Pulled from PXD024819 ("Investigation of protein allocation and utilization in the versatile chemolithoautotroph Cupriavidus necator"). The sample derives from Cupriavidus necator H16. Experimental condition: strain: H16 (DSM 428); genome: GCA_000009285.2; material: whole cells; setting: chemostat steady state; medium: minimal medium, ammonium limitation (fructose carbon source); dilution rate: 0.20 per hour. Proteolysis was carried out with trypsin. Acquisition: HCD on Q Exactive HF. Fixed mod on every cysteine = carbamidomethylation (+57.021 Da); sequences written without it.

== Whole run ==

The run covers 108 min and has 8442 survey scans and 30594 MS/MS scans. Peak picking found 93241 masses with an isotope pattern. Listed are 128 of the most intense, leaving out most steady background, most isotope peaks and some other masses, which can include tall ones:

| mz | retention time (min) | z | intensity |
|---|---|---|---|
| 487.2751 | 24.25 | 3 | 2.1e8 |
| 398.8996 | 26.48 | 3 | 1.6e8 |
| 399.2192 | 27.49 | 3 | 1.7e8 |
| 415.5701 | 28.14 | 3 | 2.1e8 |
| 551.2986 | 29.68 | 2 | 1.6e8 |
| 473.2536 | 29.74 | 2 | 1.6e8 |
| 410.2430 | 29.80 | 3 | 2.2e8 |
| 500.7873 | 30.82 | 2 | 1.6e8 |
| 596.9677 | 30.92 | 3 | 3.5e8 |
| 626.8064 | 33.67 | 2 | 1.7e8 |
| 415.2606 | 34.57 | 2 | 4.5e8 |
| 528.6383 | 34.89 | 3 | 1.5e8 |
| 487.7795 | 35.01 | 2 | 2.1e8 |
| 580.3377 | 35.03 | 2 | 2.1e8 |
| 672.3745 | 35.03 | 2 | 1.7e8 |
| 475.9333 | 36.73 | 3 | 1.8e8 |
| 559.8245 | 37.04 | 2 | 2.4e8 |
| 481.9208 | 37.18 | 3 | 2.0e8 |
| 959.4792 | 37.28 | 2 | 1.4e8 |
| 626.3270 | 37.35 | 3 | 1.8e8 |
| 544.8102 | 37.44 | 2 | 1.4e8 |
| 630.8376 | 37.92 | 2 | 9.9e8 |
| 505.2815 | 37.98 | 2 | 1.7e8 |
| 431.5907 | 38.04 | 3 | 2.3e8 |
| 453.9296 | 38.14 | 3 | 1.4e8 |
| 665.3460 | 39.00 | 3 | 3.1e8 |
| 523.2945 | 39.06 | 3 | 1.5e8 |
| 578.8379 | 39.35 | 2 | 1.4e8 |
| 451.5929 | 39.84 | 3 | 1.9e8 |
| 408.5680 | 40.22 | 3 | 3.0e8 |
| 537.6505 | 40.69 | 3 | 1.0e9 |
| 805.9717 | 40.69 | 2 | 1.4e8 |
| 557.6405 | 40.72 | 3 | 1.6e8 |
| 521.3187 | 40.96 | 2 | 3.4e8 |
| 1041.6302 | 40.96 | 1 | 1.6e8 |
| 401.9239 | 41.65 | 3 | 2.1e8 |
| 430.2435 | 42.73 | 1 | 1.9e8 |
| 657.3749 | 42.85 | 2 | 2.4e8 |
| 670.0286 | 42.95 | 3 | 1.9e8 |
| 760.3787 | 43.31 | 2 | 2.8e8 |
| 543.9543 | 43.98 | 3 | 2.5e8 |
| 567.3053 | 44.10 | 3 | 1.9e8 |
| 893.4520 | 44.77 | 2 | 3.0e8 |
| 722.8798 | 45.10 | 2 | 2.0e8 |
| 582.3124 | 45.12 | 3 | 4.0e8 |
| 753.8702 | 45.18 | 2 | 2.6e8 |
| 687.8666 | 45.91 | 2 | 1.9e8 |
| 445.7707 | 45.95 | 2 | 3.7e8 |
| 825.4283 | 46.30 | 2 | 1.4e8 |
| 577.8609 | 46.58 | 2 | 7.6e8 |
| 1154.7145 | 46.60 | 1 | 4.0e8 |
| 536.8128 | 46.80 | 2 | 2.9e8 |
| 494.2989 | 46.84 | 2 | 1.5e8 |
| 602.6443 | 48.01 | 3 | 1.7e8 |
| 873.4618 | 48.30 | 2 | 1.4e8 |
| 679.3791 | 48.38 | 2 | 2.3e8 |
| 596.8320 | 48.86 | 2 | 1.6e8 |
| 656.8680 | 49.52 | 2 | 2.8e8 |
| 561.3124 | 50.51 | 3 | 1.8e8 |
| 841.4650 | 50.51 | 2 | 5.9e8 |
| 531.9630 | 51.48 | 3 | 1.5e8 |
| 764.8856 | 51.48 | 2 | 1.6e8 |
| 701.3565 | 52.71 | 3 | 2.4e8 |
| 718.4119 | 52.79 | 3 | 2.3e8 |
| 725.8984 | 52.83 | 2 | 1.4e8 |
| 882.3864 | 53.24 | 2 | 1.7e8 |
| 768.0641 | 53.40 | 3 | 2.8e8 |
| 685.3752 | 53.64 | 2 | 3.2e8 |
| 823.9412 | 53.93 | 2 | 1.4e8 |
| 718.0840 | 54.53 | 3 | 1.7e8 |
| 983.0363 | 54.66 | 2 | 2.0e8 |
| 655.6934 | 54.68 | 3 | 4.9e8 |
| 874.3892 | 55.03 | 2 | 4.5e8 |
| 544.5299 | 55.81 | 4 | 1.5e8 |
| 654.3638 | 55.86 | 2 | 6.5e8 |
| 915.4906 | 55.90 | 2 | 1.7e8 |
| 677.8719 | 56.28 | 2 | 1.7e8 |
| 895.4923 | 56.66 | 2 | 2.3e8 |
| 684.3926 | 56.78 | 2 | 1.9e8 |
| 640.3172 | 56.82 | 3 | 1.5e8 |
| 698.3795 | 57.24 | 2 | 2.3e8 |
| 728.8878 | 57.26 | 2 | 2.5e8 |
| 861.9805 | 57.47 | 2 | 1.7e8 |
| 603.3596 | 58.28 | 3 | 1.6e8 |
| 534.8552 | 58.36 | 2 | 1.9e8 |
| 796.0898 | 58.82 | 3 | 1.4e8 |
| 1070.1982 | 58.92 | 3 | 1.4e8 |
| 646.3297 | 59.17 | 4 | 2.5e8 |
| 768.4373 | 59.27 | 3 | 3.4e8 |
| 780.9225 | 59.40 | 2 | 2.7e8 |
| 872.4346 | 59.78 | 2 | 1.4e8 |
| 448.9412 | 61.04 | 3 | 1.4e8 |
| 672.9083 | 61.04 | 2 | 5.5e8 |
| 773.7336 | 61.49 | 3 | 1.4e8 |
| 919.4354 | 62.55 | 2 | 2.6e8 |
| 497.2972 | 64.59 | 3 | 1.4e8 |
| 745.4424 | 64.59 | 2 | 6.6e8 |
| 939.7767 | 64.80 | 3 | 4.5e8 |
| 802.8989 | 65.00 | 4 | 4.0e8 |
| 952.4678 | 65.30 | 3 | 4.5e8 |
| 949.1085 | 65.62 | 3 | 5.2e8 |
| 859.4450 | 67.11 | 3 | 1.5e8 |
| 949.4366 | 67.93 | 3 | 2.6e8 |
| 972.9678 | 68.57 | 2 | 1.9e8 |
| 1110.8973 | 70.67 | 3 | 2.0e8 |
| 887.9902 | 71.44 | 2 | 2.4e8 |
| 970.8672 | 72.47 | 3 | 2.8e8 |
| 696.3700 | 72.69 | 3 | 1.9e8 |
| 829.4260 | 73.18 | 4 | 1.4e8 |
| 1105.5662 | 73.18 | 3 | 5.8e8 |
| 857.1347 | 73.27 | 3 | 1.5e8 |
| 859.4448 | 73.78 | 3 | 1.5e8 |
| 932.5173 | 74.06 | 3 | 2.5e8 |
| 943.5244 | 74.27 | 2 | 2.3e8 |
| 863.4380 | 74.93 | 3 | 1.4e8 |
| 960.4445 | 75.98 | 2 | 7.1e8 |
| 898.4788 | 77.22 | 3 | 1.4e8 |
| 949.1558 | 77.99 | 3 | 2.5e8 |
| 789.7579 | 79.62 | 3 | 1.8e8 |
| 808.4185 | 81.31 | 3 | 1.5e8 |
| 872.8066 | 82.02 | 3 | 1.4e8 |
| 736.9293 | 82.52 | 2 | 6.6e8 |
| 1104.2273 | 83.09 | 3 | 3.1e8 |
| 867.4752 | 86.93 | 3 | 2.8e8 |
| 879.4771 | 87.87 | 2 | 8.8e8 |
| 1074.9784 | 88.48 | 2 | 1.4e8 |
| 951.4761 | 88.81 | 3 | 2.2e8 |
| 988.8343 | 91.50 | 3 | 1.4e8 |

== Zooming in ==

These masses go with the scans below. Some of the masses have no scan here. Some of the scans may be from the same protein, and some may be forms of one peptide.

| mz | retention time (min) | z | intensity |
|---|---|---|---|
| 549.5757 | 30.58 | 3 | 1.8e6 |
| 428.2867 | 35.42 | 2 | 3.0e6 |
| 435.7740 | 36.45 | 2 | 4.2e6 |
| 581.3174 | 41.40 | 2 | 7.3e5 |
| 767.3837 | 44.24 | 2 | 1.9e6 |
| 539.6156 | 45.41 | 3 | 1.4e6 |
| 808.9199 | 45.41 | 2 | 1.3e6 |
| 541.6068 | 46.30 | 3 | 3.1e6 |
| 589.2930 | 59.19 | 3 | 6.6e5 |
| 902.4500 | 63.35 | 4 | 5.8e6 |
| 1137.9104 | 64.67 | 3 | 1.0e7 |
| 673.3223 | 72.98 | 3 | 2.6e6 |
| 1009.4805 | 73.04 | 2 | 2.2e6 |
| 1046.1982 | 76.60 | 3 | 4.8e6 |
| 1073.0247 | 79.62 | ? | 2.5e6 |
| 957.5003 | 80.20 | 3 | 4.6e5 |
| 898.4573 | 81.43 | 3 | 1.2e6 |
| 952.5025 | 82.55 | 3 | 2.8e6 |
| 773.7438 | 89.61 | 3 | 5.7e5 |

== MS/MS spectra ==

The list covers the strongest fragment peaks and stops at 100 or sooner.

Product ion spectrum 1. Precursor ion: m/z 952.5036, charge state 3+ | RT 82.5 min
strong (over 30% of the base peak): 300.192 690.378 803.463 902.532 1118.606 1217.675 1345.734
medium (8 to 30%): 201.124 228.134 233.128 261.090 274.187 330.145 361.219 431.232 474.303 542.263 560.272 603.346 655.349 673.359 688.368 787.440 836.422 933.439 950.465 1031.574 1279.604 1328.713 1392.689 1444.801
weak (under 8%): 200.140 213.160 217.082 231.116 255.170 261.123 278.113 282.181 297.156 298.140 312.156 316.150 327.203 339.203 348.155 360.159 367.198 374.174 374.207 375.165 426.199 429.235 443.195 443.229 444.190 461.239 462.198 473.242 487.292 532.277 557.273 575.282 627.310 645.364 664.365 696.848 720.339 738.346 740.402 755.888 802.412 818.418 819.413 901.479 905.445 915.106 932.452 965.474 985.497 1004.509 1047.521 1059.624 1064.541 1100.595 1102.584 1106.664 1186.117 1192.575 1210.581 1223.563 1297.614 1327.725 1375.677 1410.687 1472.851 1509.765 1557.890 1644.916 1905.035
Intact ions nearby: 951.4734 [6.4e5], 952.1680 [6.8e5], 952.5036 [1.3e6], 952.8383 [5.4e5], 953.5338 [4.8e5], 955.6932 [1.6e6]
Call: SLVMEIYNPYSIVQVSEVLSELSVR with an M+1 precursor
Estimated confidence: confident
Other possibilities: none
Source protein: SAM-dependent methyltransferase (phcB, Q0K726)
Peak annotations:
ion	m/z
VQ-CO internal	200.14
b2	201.12
LV internal	213.16
SE internal	217.08
VQ internal	228.13
VM internal	231.12
PY-CO internal	233.13
ME internal	261.09
PY internal	261.12
y2	274.19
YN internal	278.11
b3-H2O	282.18
VSE-H2O internal	298.14
b3	300.19
VSE internal	316.15
VQV internal	327.20
PYS-H2O internal	330.15
PYS internal	348.16
VME internal	360.16
y3	361.22
MEI internal	374.17
YNP internal	375.17
SEVL internal	429.24
b4	431.23
PYSI internal	461.24
NPYS internal	462.20
LVME internal	473.24
y4	474.30
a5	532.28
b5-H2O	542.26
b5	560.27
y5	603.35
a6	645.36
b6-H2O	655.35
y12-H2O++	664.37
b6	673.36
PYSIVQ internal	688.37
y6	690.38
y7	803.46
b7-H2O	818.42
b7	836.42
y8	902.53
b8-H2O	932.45
b8-NH3	933.44
b8	950.47
y9	1031.57
b9	1047.52
y10-H2O	1100.60
y10	1118.61
b10-H2O	1192.58
b10	1210.58
y11	1217.68
b11-H2O	1279.60
b11	1297.61
y12-H2O	1327.73
y12-NH3	1328.71
y12	1345.73
b12-H2O	1392.69
b12	1410.69
y13	1444.80
b13	1509.77
y14	1557.89
y15	1644.92
y17	1905.04

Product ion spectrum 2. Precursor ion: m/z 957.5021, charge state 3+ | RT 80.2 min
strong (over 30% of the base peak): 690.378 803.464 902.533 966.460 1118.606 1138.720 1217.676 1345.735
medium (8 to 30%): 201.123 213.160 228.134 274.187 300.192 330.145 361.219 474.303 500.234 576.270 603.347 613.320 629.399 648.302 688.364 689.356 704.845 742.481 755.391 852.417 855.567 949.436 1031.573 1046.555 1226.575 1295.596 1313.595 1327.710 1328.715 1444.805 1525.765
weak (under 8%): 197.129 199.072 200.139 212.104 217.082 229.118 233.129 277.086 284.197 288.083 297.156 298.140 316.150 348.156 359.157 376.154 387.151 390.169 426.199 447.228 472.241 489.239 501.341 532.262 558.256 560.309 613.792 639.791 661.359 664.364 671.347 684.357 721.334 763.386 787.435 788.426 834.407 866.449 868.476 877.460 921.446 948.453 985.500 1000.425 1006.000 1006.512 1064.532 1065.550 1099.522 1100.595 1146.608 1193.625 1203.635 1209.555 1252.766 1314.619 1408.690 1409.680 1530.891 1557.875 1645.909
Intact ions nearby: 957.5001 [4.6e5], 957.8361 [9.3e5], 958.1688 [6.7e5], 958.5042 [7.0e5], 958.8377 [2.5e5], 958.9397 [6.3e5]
Call: SLVM[Oxidation]EIYNPYSIVQVSEVLSELSVR
Estimated confidence: confident
Other possibilities: none
Source protein: SAM-dependent methyltransferase (phcB, Q0K726)
Peak annotations:
ion	m/z
SE-H2O internal	199.07
VQ-CO internal	200.14
b2	201.12
NP internal	212.10
LV internal	213.16
SE internal	217.08
VQ internal	228.13
EV internal	229.12
y2	274.19
M[Oxidation]E internal	277.09
VSE-H2O internal	298.14
b3	300.19
VSE internal	316.15
PYS-H2O internal	330.15
PYS internal	348.16
y3	361.22
VM[Oxidation]E internal	376.15
M[Oxidation]EI internal	390.17
b4	447.23
y4	474.30
LVM[Oxidation]E internal	489.24
b5-H2O	558.26
PYSIV internal	560.31
b5	576.27
y5	603.35
a6	661.36
y12-H2O++	664.36
b6-H2O	671.35
PYSIVQ internal	688.36
b6	689.36
y6	690.38
y7	803.46
b7-H2O	834.41
b7	852.42
y8	902.53
b8-H2O	948.45
b8-NH3	949.44
b8	966.46
y9	1031.57
y10-H2O	1100.60
y10	1118.61
y21-H2O++	1203.64
b10-NH3	1209.56
y11	1217.68
b10	1226.58
b11-H2O	1295.60
y12-NH3	1328.72
y12	1345.74
b12-H2O	1408.69
y13	1444.81
b13	1525.77
y14	1557.88

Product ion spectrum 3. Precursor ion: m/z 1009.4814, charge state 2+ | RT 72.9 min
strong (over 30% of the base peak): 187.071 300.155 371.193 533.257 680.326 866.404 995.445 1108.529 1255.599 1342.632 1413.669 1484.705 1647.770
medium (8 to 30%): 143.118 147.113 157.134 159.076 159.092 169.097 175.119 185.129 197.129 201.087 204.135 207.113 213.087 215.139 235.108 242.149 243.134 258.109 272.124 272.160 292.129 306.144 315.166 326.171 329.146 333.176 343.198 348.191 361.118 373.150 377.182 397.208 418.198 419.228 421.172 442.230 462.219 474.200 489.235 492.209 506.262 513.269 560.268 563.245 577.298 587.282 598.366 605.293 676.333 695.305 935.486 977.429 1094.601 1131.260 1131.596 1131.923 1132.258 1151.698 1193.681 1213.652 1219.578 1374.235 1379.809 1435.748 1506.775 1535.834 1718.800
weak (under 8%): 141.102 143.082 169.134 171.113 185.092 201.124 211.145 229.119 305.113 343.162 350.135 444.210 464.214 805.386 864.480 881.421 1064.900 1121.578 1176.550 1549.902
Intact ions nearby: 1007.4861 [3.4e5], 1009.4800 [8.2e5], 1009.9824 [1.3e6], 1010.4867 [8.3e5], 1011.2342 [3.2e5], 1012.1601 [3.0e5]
Call: GEIAYAASFIEWFAEEGK
Estimated confidence: confident
Other possibilities: none
Source protein: NADP-dependent succinate-semialdehyde dehydrogenase I (gabD3, Q0K100)
Peak annotations:
ion	m/z
AA internal	143.08
y1	147.11
IA-CO internal	157.13
a2	159.08
imm. W	159.09
IA internal	185.13
b2	187.07
AE internal	201.09
y2	204.14
AY-CO internal	207.11
EI-CO internal	215.14
AY internal	235.11
EI internal	243.13
a3	272.16
b3	300.16
AYA internal	306.14
y3-H2O	315.17
y3	333.18
a4	343.20
IAY internal	348.19
b4	371.19
AYAA internal	377.18
IAYA internal	419.23
y4-H2O	444.21
y4	462.22
y5	533.26
a6	577.30
b6-H2O	587.28
b6	605.29
b7	676.33
y6	680.33
y7	866.40
y8-H2O	977.43
y8	995.45
y9	1108.53
y10	1255.60
y11	1342.63
y12	1413.67
y13	1484.71
y14	1647.77
y15	1718.80

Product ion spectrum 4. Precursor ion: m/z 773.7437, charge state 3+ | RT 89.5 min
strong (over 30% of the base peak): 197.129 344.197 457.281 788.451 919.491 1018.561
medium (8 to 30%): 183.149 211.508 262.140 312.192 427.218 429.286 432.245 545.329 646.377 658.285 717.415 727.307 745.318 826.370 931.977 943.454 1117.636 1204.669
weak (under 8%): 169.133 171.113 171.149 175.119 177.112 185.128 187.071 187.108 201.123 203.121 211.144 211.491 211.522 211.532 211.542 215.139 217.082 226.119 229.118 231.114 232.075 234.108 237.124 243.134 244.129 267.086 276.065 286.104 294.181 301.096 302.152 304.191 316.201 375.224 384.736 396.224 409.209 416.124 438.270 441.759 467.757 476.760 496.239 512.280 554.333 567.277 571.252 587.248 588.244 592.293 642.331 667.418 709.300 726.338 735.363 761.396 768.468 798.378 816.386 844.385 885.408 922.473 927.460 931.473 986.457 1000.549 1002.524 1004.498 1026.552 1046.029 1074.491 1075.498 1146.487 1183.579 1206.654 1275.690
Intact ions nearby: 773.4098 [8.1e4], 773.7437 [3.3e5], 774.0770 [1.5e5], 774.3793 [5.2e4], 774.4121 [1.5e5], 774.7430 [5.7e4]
Call: unidentified

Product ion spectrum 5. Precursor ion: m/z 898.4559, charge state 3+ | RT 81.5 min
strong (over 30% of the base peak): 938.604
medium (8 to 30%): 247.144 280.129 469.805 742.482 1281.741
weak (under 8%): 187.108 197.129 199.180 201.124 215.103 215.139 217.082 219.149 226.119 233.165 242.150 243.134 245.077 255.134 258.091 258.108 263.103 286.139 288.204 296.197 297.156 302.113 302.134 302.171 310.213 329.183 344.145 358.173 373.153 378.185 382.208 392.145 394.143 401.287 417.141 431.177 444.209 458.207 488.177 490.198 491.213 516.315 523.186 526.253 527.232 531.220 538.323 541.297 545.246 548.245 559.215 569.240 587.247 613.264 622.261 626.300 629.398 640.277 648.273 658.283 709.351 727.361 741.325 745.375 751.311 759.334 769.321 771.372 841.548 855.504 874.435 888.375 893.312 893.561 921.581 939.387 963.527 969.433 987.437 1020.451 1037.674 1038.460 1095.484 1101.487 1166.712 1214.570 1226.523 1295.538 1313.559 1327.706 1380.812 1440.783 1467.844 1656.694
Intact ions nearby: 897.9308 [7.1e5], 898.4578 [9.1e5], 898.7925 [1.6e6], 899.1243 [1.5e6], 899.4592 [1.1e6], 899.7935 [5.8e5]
Call: VFMFDEPTAGMSVDEVPVILDLIR
Estimated confidence: confident
Other possibilities: none
Source protein: ABC-type transporter, ATPase component: HAAT family (H16_A2256, Q0K9G8)
Peak annotations:
ion	m/z
SV internal	187.11
VP internal	197.13
VD internal	215.10
DE-CO internal	217.08
a2	219.15
DE internal	245.08
b2	247.14
FD internal	263.10
y2	288.20
VPV internal	296.20
SVD internal	302.13
PVI internal	310.21
VDE internal	344.15
b3	378.19
FDE internal	392.15
MFD internal	394.14
y3	401.29
SVDE internal	431.18
PTAGM internal	458.21
y8++	469.81
y4	516.32
MFDE internal	523.19
PVILD internal	538.32
y5	629.40
b5	640.28
a6	741.33
y6	742.48
b6-H2O	751.31
b6	769.32
y7	841.55
y8-NH3	921.58
y8	938.60
b9-H2O	1020.45
y9	1037.67
b9	1038.46
b10	1095.48
y10	1166.71
b11	1226.52
y11	1281.74
b12-H2O	1295.54
b12	1313.56
y12	1380.81
y13	1467.84
b15	1656.69

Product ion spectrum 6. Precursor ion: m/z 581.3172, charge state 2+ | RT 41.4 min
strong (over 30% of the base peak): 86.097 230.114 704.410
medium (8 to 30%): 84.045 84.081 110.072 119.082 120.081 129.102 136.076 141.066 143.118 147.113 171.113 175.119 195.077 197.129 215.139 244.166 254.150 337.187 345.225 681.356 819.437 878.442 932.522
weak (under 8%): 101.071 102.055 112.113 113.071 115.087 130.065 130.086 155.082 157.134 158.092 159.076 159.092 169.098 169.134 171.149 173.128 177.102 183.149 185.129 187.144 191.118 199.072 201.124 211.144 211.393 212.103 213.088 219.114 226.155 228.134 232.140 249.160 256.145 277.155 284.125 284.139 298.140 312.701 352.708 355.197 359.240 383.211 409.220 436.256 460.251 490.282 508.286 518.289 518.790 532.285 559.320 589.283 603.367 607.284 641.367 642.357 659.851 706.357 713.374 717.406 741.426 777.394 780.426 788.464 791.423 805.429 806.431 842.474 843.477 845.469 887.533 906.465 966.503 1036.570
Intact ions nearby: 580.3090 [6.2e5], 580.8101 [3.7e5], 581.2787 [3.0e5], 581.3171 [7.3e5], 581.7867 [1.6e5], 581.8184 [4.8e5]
Call: TQIDPVVSFR
Estimated confidence: confident
Other possibilities: none
Source protein: SAM-dependent methyltransferase (phcB, Q0K726)
Peak annotations:
ion	m/z
imm. Q-NH3	84.05
imm. L/I	86.10
imm. Q	101.07
imm. F	120.08
y1-NH3	158.09
y1	175.12
b2-H2O	212.10
b2-NH3	213.09
b2	230.11
y6++	352.71
y3	409.22
y4-H2O	490.28
y4	508.29
y6	704.41
y7	819.44
y8	932.52

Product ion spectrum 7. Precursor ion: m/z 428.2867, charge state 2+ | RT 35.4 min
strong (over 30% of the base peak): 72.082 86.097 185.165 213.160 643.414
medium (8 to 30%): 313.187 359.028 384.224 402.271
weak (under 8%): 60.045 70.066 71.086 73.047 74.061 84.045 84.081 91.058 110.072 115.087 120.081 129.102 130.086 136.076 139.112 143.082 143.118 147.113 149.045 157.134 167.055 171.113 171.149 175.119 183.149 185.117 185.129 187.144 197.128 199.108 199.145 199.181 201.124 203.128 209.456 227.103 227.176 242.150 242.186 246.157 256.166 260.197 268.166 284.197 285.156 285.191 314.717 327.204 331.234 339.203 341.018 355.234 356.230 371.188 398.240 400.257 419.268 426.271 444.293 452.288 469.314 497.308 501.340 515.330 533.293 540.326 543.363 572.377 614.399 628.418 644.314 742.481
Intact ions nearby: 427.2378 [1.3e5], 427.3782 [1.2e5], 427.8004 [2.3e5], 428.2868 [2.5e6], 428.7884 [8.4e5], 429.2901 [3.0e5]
Call: LVAAVAALK
Estimated confidence: confident
Other possibilities: none
Source protein: NADP-dependent succinate-semialdehyde dehydrogenase I (gabD3, Q0K100)
Peak annotations:
ion	m/z
imm. V	72.08
imm. K-NH3	84.08
imm. L/I	86.10
AA-CO internal	115.09
y1-H2O	129.10
y1-NH3	130.09
AA internal	143.08
VA-CO internal	143.12
y1	147.11
AL-CO internal	157.13
VA internal	171.11
AL internal	185.13
a2	185.17
b2	213.16
VAA internal	242.15
y2-H2O	242.19
AAL internal	256.17
y2	260.20
b3	284.20
AAVA internal	313.19
y3	331.23
b4	355.23
y4	402.27
y5	501.34
y6	572.38
y7	643.41
y8	742.48

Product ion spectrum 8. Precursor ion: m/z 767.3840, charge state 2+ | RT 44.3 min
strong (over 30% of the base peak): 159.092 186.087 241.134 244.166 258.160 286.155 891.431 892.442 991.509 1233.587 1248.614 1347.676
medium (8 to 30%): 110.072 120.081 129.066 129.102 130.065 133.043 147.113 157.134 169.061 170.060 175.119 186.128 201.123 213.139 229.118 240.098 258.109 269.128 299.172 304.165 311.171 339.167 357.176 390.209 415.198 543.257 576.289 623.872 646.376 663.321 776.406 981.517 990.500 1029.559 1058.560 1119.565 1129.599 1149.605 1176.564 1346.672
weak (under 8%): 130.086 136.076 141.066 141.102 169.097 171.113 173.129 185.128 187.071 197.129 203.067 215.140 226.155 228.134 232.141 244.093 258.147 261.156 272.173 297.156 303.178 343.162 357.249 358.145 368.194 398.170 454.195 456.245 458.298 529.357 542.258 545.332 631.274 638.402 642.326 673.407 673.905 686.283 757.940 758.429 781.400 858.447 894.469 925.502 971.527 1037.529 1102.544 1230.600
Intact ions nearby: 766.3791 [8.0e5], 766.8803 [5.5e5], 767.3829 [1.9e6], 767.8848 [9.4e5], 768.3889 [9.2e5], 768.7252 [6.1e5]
Call: WVEQVDMTSTLPK
Estimated confidence: confident
Other possibilities: none
Source protein: SAM-dependent methyltransferase (phcB, Q0K726)
Peak annotations:
ion	m/z
y1-H2O	129.10
y1-NH3	130.09
y1	147.11
imm. W	159.09
y2-H2O	226.16
y2	244.17
a2	258.16
b2	286.16
VEQ-H2O internal	339.17
QVD internal	343.16
VEQ internal	357.18
y3	357.25
b3	415.20
VEQV internal	456.25
y4	458.30
b4	543.26
y5	545.33
b5	642.33
y6	646.38
y8	892.44
y9	991.51
y10-NH3	1102.54
y10	1119.57
y11-H2O	1230.60
y11	1248.61
y12	1347.68

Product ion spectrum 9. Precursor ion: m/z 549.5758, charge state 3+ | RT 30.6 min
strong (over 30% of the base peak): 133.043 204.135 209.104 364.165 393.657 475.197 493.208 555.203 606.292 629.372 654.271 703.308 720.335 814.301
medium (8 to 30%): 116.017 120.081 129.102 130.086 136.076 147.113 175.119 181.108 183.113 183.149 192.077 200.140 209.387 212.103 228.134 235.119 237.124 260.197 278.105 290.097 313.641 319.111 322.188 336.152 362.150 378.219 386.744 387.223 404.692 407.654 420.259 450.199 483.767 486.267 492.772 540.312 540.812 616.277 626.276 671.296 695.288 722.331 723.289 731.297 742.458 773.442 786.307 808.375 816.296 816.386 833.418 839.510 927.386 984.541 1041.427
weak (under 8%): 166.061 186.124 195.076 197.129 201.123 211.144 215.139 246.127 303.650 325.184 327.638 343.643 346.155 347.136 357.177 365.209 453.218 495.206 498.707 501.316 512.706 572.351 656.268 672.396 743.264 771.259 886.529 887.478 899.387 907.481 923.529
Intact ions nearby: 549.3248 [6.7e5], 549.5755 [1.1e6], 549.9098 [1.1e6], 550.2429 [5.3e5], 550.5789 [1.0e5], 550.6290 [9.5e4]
Call: no peptide assigned

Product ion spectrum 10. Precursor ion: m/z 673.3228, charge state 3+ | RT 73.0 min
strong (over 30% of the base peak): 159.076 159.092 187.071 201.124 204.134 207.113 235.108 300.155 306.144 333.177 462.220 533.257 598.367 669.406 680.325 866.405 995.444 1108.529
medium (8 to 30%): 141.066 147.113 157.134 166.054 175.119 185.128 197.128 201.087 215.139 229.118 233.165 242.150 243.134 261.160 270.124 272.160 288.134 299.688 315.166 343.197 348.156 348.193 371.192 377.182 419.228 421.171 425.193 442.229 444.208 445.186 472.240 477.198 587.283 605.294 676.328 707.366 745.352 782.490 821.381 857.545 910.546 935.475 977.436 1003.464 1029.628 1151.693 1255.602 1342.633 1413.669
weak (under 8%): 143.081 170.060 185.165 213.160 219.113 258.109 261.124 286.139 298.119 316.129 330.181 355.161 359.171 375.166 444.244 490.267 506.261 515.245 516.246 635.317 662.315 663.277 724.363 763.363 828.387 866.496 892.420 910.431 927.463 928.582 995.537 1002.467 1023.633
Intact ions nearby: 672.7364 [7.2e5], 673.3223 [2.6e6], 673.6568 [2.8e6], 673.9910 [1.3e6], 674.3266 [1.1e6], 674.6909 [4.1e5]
Same neutral mass as scan 3, at another charge and at about the same time. Recurring here: scan 3's y5, y6, y7, y8, y9, y10, y11 and y12.
Call: GEIAYAASFIEWFAEEGK
Estimated confidence: confident
Other possibilities: none
Source protein: NADP-dependent succinate-semialdehyde dehydrogenase I (gabD3, Q0K100)
Peak annotations:
ion	m/z
AA internal	143.08
y1	147.11
IA-CO internal	157.13
a2	159.08
imm. W	159.09
IA internal	185.13
b2	187.07
AE internal	201.09
y2	204.13
AY-CO internal	207.11
EI-CO internal	215.14
FA internal	219.11
FI-CO internal	233.17
AY internal	235.11
EI internal	243.13
FI internal	261.16
a3	272.16
EW-CO internal	288.13
EW-H2O internal	298.12
b3	300.16
AYA internal	306.14
y3-H2O	315.17
EW internal	316.13
y3	333.18
a4	343.20
FAE internal	348.16
IAY internal	348.19
b4	371.19
AYAA internal	377.18
IAYA internal	419.23
y7-NH3++	425.19
y4-H2O	444.21
y4	462.22
FAEE internal	477.20
y5-H2O	515.25
b5-H2O	516.25
y5	533.26
b6-H2O	587.28
b6	605.29
y6-H2O	662.32
b7	676.33
y6	680.33
b8-H2O	745.35
b8	763.36
y7	866.41
b9-H2O	892.42
b9	910.43
y8-H2O	977.44
y8	995.44
y9	1108.53
y10	1255.60
y11	1342.63
y12	1413.67

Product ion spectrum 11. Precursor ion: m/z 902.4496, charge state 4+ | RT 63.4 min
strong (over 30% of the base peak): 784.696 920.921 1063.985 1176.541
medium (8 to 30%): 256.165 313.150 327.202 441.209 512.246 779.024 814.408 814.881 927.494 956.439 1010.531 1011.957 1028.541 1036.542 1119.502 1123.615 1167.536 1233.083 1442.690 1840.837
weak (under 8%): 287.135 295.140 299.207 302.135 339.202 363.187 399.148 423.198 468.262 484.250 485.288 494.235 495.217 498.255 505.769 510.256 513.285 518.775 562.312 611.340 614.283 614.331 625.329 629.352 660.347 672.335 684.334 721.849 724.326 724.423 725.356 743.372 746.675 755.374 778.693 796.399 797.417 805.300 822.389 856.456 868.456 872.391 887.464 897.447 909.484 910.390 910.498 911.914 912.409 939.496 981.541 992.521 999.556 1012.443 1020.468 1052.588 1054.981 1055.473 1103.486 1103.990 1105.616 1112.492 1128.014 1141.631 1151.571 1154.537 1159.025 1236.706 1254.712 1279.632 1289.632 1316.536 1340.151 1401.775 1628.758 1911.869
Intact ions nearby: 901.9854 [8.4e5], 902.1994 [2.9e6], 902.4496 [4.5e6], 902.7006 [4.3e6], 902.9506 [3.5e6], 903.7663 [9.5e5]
Call: AALAWTEALTLLPQSQAPDADYQDLREQFSEK with an M+1 precursor
Estimated confidence: confident
Other possibilities: none
Source protein: Carboxymuconolactone decarboxylase-like domain-containing protein (H16_A0964, Q0KD14)
Peak annotations:
ion	m/z
b3	256.17
SQA internal	287.14
PQS-H2O internal	295.14
a4	299.21
TEA internal	302.14
PQS internal	313.15
b4	327.20
LPQ internal	339.20
y3	363.19
PDAD internal	399.15
PQSQ internal	441.21
a5	485.29
y4	510.26
PQSQA internal	512.25
b5	513.29
y8++	518.78
y15+++	614.28
b6	614.33
y11++	721.85
b7-H2O	725.36
b7	743.37
y20+++	784.70
b8-H2O	796.40
b8	814.41
y13++	814.88
y21+++	822.39
y14++	872.39
b9-H2O	909.48
y15-H2O++	911.91
y15-NH3++	912.41
y15++	920.92
b9	927.49
y16++	956.44
b10-H2O	1010.53
y17-NH3++	1011.96
y17++	1020.47
b10	1028.54
y8	1036.54
y18-H2O++	1054.98
y18-NH3++	1055.47
y18++	1063.99
y19-NH3++	1119.50
b11-H2O	1123.62
y19++	1128.01
b11	1141.63
y9	1151.57
y20-H2O++	1167.54
y20++	1176.54
y21++	1233.08
b12-H2O	1236.71
b12	1254.71
y10	1279.63
y22++	1289.63
y23++	1340.15
y11	1442.69
y13	1628.76
y15	1840.84
y16	1911.87

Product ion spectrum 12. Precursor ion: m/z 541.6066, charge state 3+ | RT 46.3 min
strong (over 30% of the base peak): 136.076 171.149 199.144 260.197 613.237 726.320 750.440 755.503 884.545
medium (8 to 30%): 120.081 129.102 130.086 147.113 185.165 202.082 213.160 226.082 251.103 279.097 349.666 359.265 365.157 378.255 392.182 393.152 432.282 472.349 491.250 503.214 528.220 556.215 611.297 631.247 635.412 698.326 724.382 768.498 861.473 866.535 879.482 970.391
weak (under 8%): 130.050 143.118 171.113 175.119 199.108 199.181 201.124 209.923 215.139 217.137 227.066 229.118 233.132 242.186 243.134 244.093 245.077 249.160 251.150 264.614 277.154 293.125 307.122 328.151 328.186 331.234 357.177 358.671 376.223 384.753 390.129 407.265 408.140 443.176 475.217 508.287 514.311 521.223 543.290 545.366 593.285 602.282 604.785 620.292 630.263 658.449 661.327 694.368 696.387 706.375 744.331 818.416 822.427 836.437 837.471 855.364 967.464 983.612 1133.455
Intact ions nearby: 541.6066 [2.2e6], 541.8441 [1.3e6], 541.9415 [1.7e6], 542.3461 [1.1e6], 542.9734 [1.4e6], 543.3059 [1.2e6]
Call: EGSHYGIEDYLVIK
Estimated confidence: confident
Other possibilities: none
Source protein: NADP-dependent succinate-semialdehyde dehydrogenase I (gabD3, Q0K100)
Peak annotations:
ion	m/z
y1-H2O	129.10
y1-NH3	130.09
imm. Y	136.08
GI-CO internal	143.12
y1	147.11
GI internal	171.11
LV-CO internal	185.17
LV internal	213.16
IE-CO internal	215.14
ED-H2O internal	227.07
y2-H2O	242.19
IE internal	243.13
ED internal	245.08
YL-CO internal	249.16
DY-CO internal	251.10
y2	260.20
YL internal	277.15
DY internal	279.10
b6-H2O++	307.12
y3	359.27
YLV internal	376.22
EDY-H2O internal	390.13
DYL internal	392.18
b4-H2O	393.15
EDY internal	408.14
y4	472.35
DYLV internal	491.25
IEDY internal	521.22
b5-H2O	556.22
b6-H2O	613.24
b6	631.25
y5	635.41
b7-H2O	726.32
b7	744.33
y6	750.44
b8-H2O	855.36
y7-H2O	861.47
y7	879.48
b9-H2O	970.39
b10-H2O	1133.46
Likely interfering peptide: VVEPLITLAK [z=2] - b2 199.14, b3 328.19, y3 331.23, y4 432.28, y5 545.37, y6 658.45, y7 755.50, y8 884.55, y9 983.61

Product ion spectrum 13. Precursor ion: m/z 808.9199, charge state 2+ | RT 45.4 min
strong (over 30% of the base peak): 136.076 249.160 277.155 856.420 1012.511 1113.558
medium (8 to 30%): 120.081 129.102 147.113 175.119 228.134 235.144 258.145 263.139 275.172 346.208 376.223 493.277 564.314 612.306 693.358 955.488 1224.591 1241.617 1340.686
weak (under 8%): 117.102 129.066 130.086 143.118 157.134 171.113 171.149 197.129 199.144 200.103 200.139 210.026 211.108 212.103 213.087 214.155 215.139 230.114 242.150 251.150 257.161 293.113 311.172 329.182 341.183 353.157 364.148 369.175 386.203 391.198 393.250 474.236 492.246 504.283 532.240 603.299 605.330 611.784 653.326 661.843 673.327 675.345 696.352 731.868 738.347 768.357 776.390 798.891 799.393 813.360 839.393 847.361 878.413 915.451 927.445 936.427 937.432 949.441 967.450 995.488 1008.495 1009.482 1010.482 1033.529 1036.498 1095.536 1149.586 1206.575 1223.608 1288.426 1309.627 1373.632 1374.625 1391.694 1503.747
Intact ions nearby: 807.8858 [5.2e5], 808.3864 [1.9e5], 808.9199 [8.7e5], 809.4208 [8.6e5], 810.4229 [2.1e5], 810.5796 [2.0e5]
Call: IYVQTGVYEAFAQK
Estimated confidence: confident
Other possibilities: none
Source protein: NADP-dependent succinate-semialdehyde dehydrogenase I (gabD3, Q0K100)
Peak annotations:
ion	m/z
imm. F	120.08
y1-H2O	129.10
y1-NH3	130.09
imm. Y	136.08
y1	147.11
AQ internal	200.10
VQ-CO internal	200.14
QT-H2O internal	212.10
VQ internal	228.13
QT internal	230.11
YV-CO internal	235.14
a2	249.16
y2-H2O	257.16
y2-NH3	258.15
YV internal	263.14
y2	275.17
b2	277.16
YE internal	293.11
y3-NH3	329.18
y3	346.21
YEA internal	364.15
b3	376.22
VQTG internal	386.20
YVQ internal	391.20
YVQT internal	492.25
y4	493.28
b4	504.28
y5	564.31
b5	605.33
y11-H2O++	612.31
y12-H2O++	661.84
y6-H2O	675.35
y6	693.36
y7-NH3	839.39
y7	856.42
y8	955.49
y9-NH3	995.49
y9	1012.51
b9-NH3	1036.50
y10	1113.56
y11-H2O	1223.61
y11-NH3	1224.59
y11	1241.62
y12	1340.69
y13	1503.75

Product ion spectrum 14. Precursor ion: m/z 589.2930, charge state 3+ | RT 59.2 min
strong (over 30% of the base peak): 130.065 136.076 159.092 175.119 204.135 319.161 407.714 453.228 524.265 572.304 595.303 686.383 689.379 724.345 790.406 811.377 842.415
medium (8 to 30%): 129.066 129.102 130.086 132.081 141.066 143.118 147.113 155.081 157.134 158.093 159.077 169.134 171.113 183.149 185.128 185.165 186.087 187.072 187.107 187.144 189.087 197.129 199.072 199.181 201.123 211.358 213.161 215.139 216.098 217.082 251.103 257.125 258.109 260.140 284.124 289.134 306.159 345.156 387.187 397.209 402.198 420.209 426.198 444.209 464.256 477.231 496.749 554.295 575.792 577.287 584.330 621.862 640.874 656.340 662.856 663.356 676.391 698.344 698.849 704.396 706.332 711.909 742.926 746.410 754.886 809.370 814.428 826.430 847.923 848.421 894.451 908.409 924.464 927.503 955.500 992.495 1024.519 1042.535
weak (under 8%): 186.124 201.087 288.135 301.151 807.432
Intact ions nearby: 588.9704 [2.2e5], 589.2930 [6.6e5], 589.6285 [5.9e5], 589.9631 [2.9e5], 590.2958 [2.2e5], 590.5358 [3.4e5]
Call: ADALREWLSEAAFMR
Estimated confidence: confident
Other possibilities: none
Source protein: Adenylosuccinate lyase (purB, Q0K722)
Peak annotations:
ion	m/z
y1-NH3	158.09
a2	159.08
imm. W	159.09
y1	175.12
b2	187.07
b3	258.11
y2-NH3	289.13
y2	306.16
y3	453.23
y4	524.27
b10-H2O++	577.29
y5	595.30
b6	656.34
y11++	698.34
y11++ 13C	698.85
y6-H2O	706.33
y6	724.35
y12++	754.89
y13++	790.41
y7	811.38
b7	842.42
y14++	847.92
y14++ 13C	848.42
y8	924.46
a8	927.50
b8	955.50
b9-H2O	1024.52
b9	1042.54

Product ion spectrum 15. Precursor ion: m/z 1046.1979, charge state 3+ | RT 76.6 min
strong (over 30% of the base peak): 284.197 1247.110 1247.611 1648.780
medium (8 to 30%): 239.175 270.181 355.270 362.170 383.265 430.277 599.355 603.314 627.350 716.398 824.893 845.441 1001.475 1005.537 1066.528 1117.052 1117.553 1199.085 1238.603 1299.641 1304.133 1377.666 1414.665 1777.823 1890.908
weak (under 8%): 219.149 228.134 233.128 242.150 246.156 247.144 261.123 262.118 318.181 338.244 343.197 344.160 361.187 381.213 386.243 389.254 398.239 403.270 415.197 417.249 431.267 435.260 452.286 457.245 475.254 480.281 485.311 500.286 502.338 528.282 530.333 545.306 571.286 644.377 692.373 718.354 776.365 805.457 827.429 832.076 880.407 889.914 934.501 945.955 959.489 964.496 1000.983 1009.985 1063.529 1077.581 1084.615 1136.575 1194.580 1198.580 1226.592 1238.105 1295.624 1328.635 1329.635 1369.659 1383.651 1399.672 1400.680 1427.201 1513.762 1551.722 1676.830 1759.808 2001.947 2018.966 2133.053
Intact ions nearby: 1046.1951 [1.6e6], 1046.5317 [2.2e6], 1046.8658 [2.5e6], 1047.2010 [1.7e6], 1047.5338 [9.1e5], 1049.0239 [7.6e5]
Call: LGLVFNPYTIQIEPHDYMAELFDAIAR
Estimated confidence: confident
Other possibilities: none
Source protein: Adenylosuccinate lyase (purB, Q0K722)
Peak annotations:
ion	m/z
VF-CO internal	219.15
PY-CO internal	233.13
IQ internal	242.15
y2	246.16
VF internal	247.14
PY internal	261.12
FN internal	262.12
GLV internal	270.18
b3	284.20
TIQ internal	343.20
PYT-H2O internal	344.16
a4	355.27
VFN internal	361.19
PYT internal	362.17
b4	383.27
GLVF internal	417.25
y4	430.28
PYTI internal	475.25
a5	502.34
y5-NH3	528.28
b5	530.33
y5	545.31
PYTIQ internal	603.31
b6-NH3	627.35
b6	644.38
y6	692.37
PYTIQI internal	716.40
y13++	776.37
y7	805.46
y14++	824.89
y15-H2O++	880.41
y8	934.50
y16++	945.96
y17-H2O++	1000.98
y17-NH3++	1001.48
b9	1005.54
y17++	1009.99
b18++	1066.53
y19++	1117.05
y19++ 13C	1117.55
y10	1136.58
y20++	1198.58
y20++ 13C	1199.09
y21-H2O++	1238.11
y21-NH3++	1238.60
y21++	1247.11
y21++ 13C	1247.61
y22-NH3++	1295.62
y11	1299.64
y22++	1304.13
y23++	1377.67
y12	1414.67
y24++	1427.20
y13	1551.72
y14	1648.78
y15-H2O	1759.81
y15	1777.82
y16	1890.91
y17-NH3	2001.95
y17	2018.97

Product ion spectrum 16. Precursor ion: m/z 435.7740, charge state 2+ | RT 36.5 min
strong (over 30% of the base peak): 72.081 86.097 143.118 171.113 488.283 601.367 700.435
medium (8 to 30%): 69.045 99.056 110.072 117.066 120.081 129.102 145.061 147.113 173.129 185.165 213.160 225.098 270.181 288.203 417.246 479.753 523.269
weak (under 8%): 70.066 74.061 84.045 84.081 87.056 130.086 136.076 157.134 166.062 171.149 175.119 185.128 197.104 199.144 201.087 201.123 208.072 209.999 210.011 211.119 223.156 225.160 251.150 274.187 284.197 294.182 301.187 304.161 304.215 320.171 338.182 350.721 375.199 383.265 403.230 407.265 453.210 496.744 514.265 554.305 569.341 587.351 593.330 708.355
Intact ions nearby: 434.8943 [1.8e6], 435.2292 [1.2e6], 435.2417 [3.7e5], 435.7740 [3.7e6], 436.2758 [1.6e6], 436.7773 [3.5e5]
Call: AVVLAERI
Estimated confidence: confident
Other possibilities: none
Source protein: Adenylosuccinate lyase (purB, Q0K722)
Peak annotations:
ion	m/z
imm. V	72.08
imm. E-H2O	84.05
imm. L/I	86.10
a2	143.12
LA-CO internal	157.13
b2	171.11
VV-CO internal	171.15
LA internal	185.13
VL-CO internal	185.17
VV internal	199.14
AE internal	201.09
VL internal	213.16
b3	270.18
VLA internal	284.20
y2	288.20
y5++	301.19
y6++	350.72
b4	383.27
y3	417.25
y4	488.28
y5	601.37
y6	700.44

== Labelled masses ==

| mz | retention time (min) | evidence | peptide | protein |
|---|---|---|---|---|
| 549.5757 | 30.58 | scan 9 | unassigned | - |
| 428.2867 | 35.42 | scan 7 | LVAAVAALK | gabD3 |
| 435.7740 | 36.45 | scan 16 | AVVLAERI | purB |
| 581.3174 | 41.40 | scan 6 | TQIDPVVSFR | phcB |
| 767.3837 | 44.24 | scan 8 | WVEQVDMTSTLPK | phcB |
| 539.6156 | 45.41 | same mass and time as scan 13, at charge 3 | IYVQTGVYEAFAQK | gabD3 |
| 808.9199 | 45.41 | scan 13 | IYVQTGVYEAFAQK | gabD3 |
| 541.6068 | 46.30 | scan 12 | EGSHYGIEDYLVIK | gabD3 |
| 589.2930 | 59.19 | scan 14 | ADALREWLSEAAFMR | purB |
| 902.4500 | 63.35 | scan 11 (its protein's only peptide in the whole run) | AALAWTEALTLLPQSQAPDADYQDLREQFSEK with an M+1 precursor | Carboxymuconolactone decarboxylase-like domain-containing protein (Q0KD14) (rests on one peptide) |
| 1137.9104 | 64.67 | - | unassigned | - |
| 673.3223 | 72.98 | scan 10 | GEIAYAASFIEWFAEEGK | gabD3 |
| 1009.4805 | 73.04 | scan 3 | GEIAYAASFIEWFAEEGK | gabD3 |
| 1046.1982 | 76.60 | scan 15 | LGLVFNPYTIQIEPHDYMAELFDAIAR | purB |
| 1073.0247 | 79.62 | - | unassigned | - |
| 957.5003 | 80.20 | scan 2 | SLVM[Oxidation]EIYNPYSIVQVSEVLSELSVR | phcB |
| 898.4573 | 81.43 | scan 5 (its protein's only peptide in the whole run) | VFMFDEPTAGMSVDEVPVILDLIR | ABC-type transporter, ATPase component: HAAT family (Q0K9G8) (rests on one peptide) |
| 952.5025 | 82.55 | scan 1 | SLVMEIYNPYSIVQVSEVLSELSVR with an M+1 precursor | phcB |
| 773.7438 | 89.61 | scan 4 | unassigned | - |

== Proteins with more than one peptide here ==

- Scans 1, 2, 6 and 8: 3 peptides of SAM-dependent methyltransferase (phcB, Q0K726). These scans cover residues 5-14, 32-56 and 140-152 of its 467 residues.
- Scans 3, 7, 10, 12 and 13: 4 peptides of NADP-dependent succinate-semialdehyde dehydrogenase I (gabD3, Q0K100). These scans cover residues 106-123, 294-316 and 462-475 of its 482 residues.
- Scans 14, 15 and 16: 3 peptides of Adenylosuccinate lyase (purB, Q0K722). These scans cover residues 23-37, 240-266 and 451-458 of its 458 residues.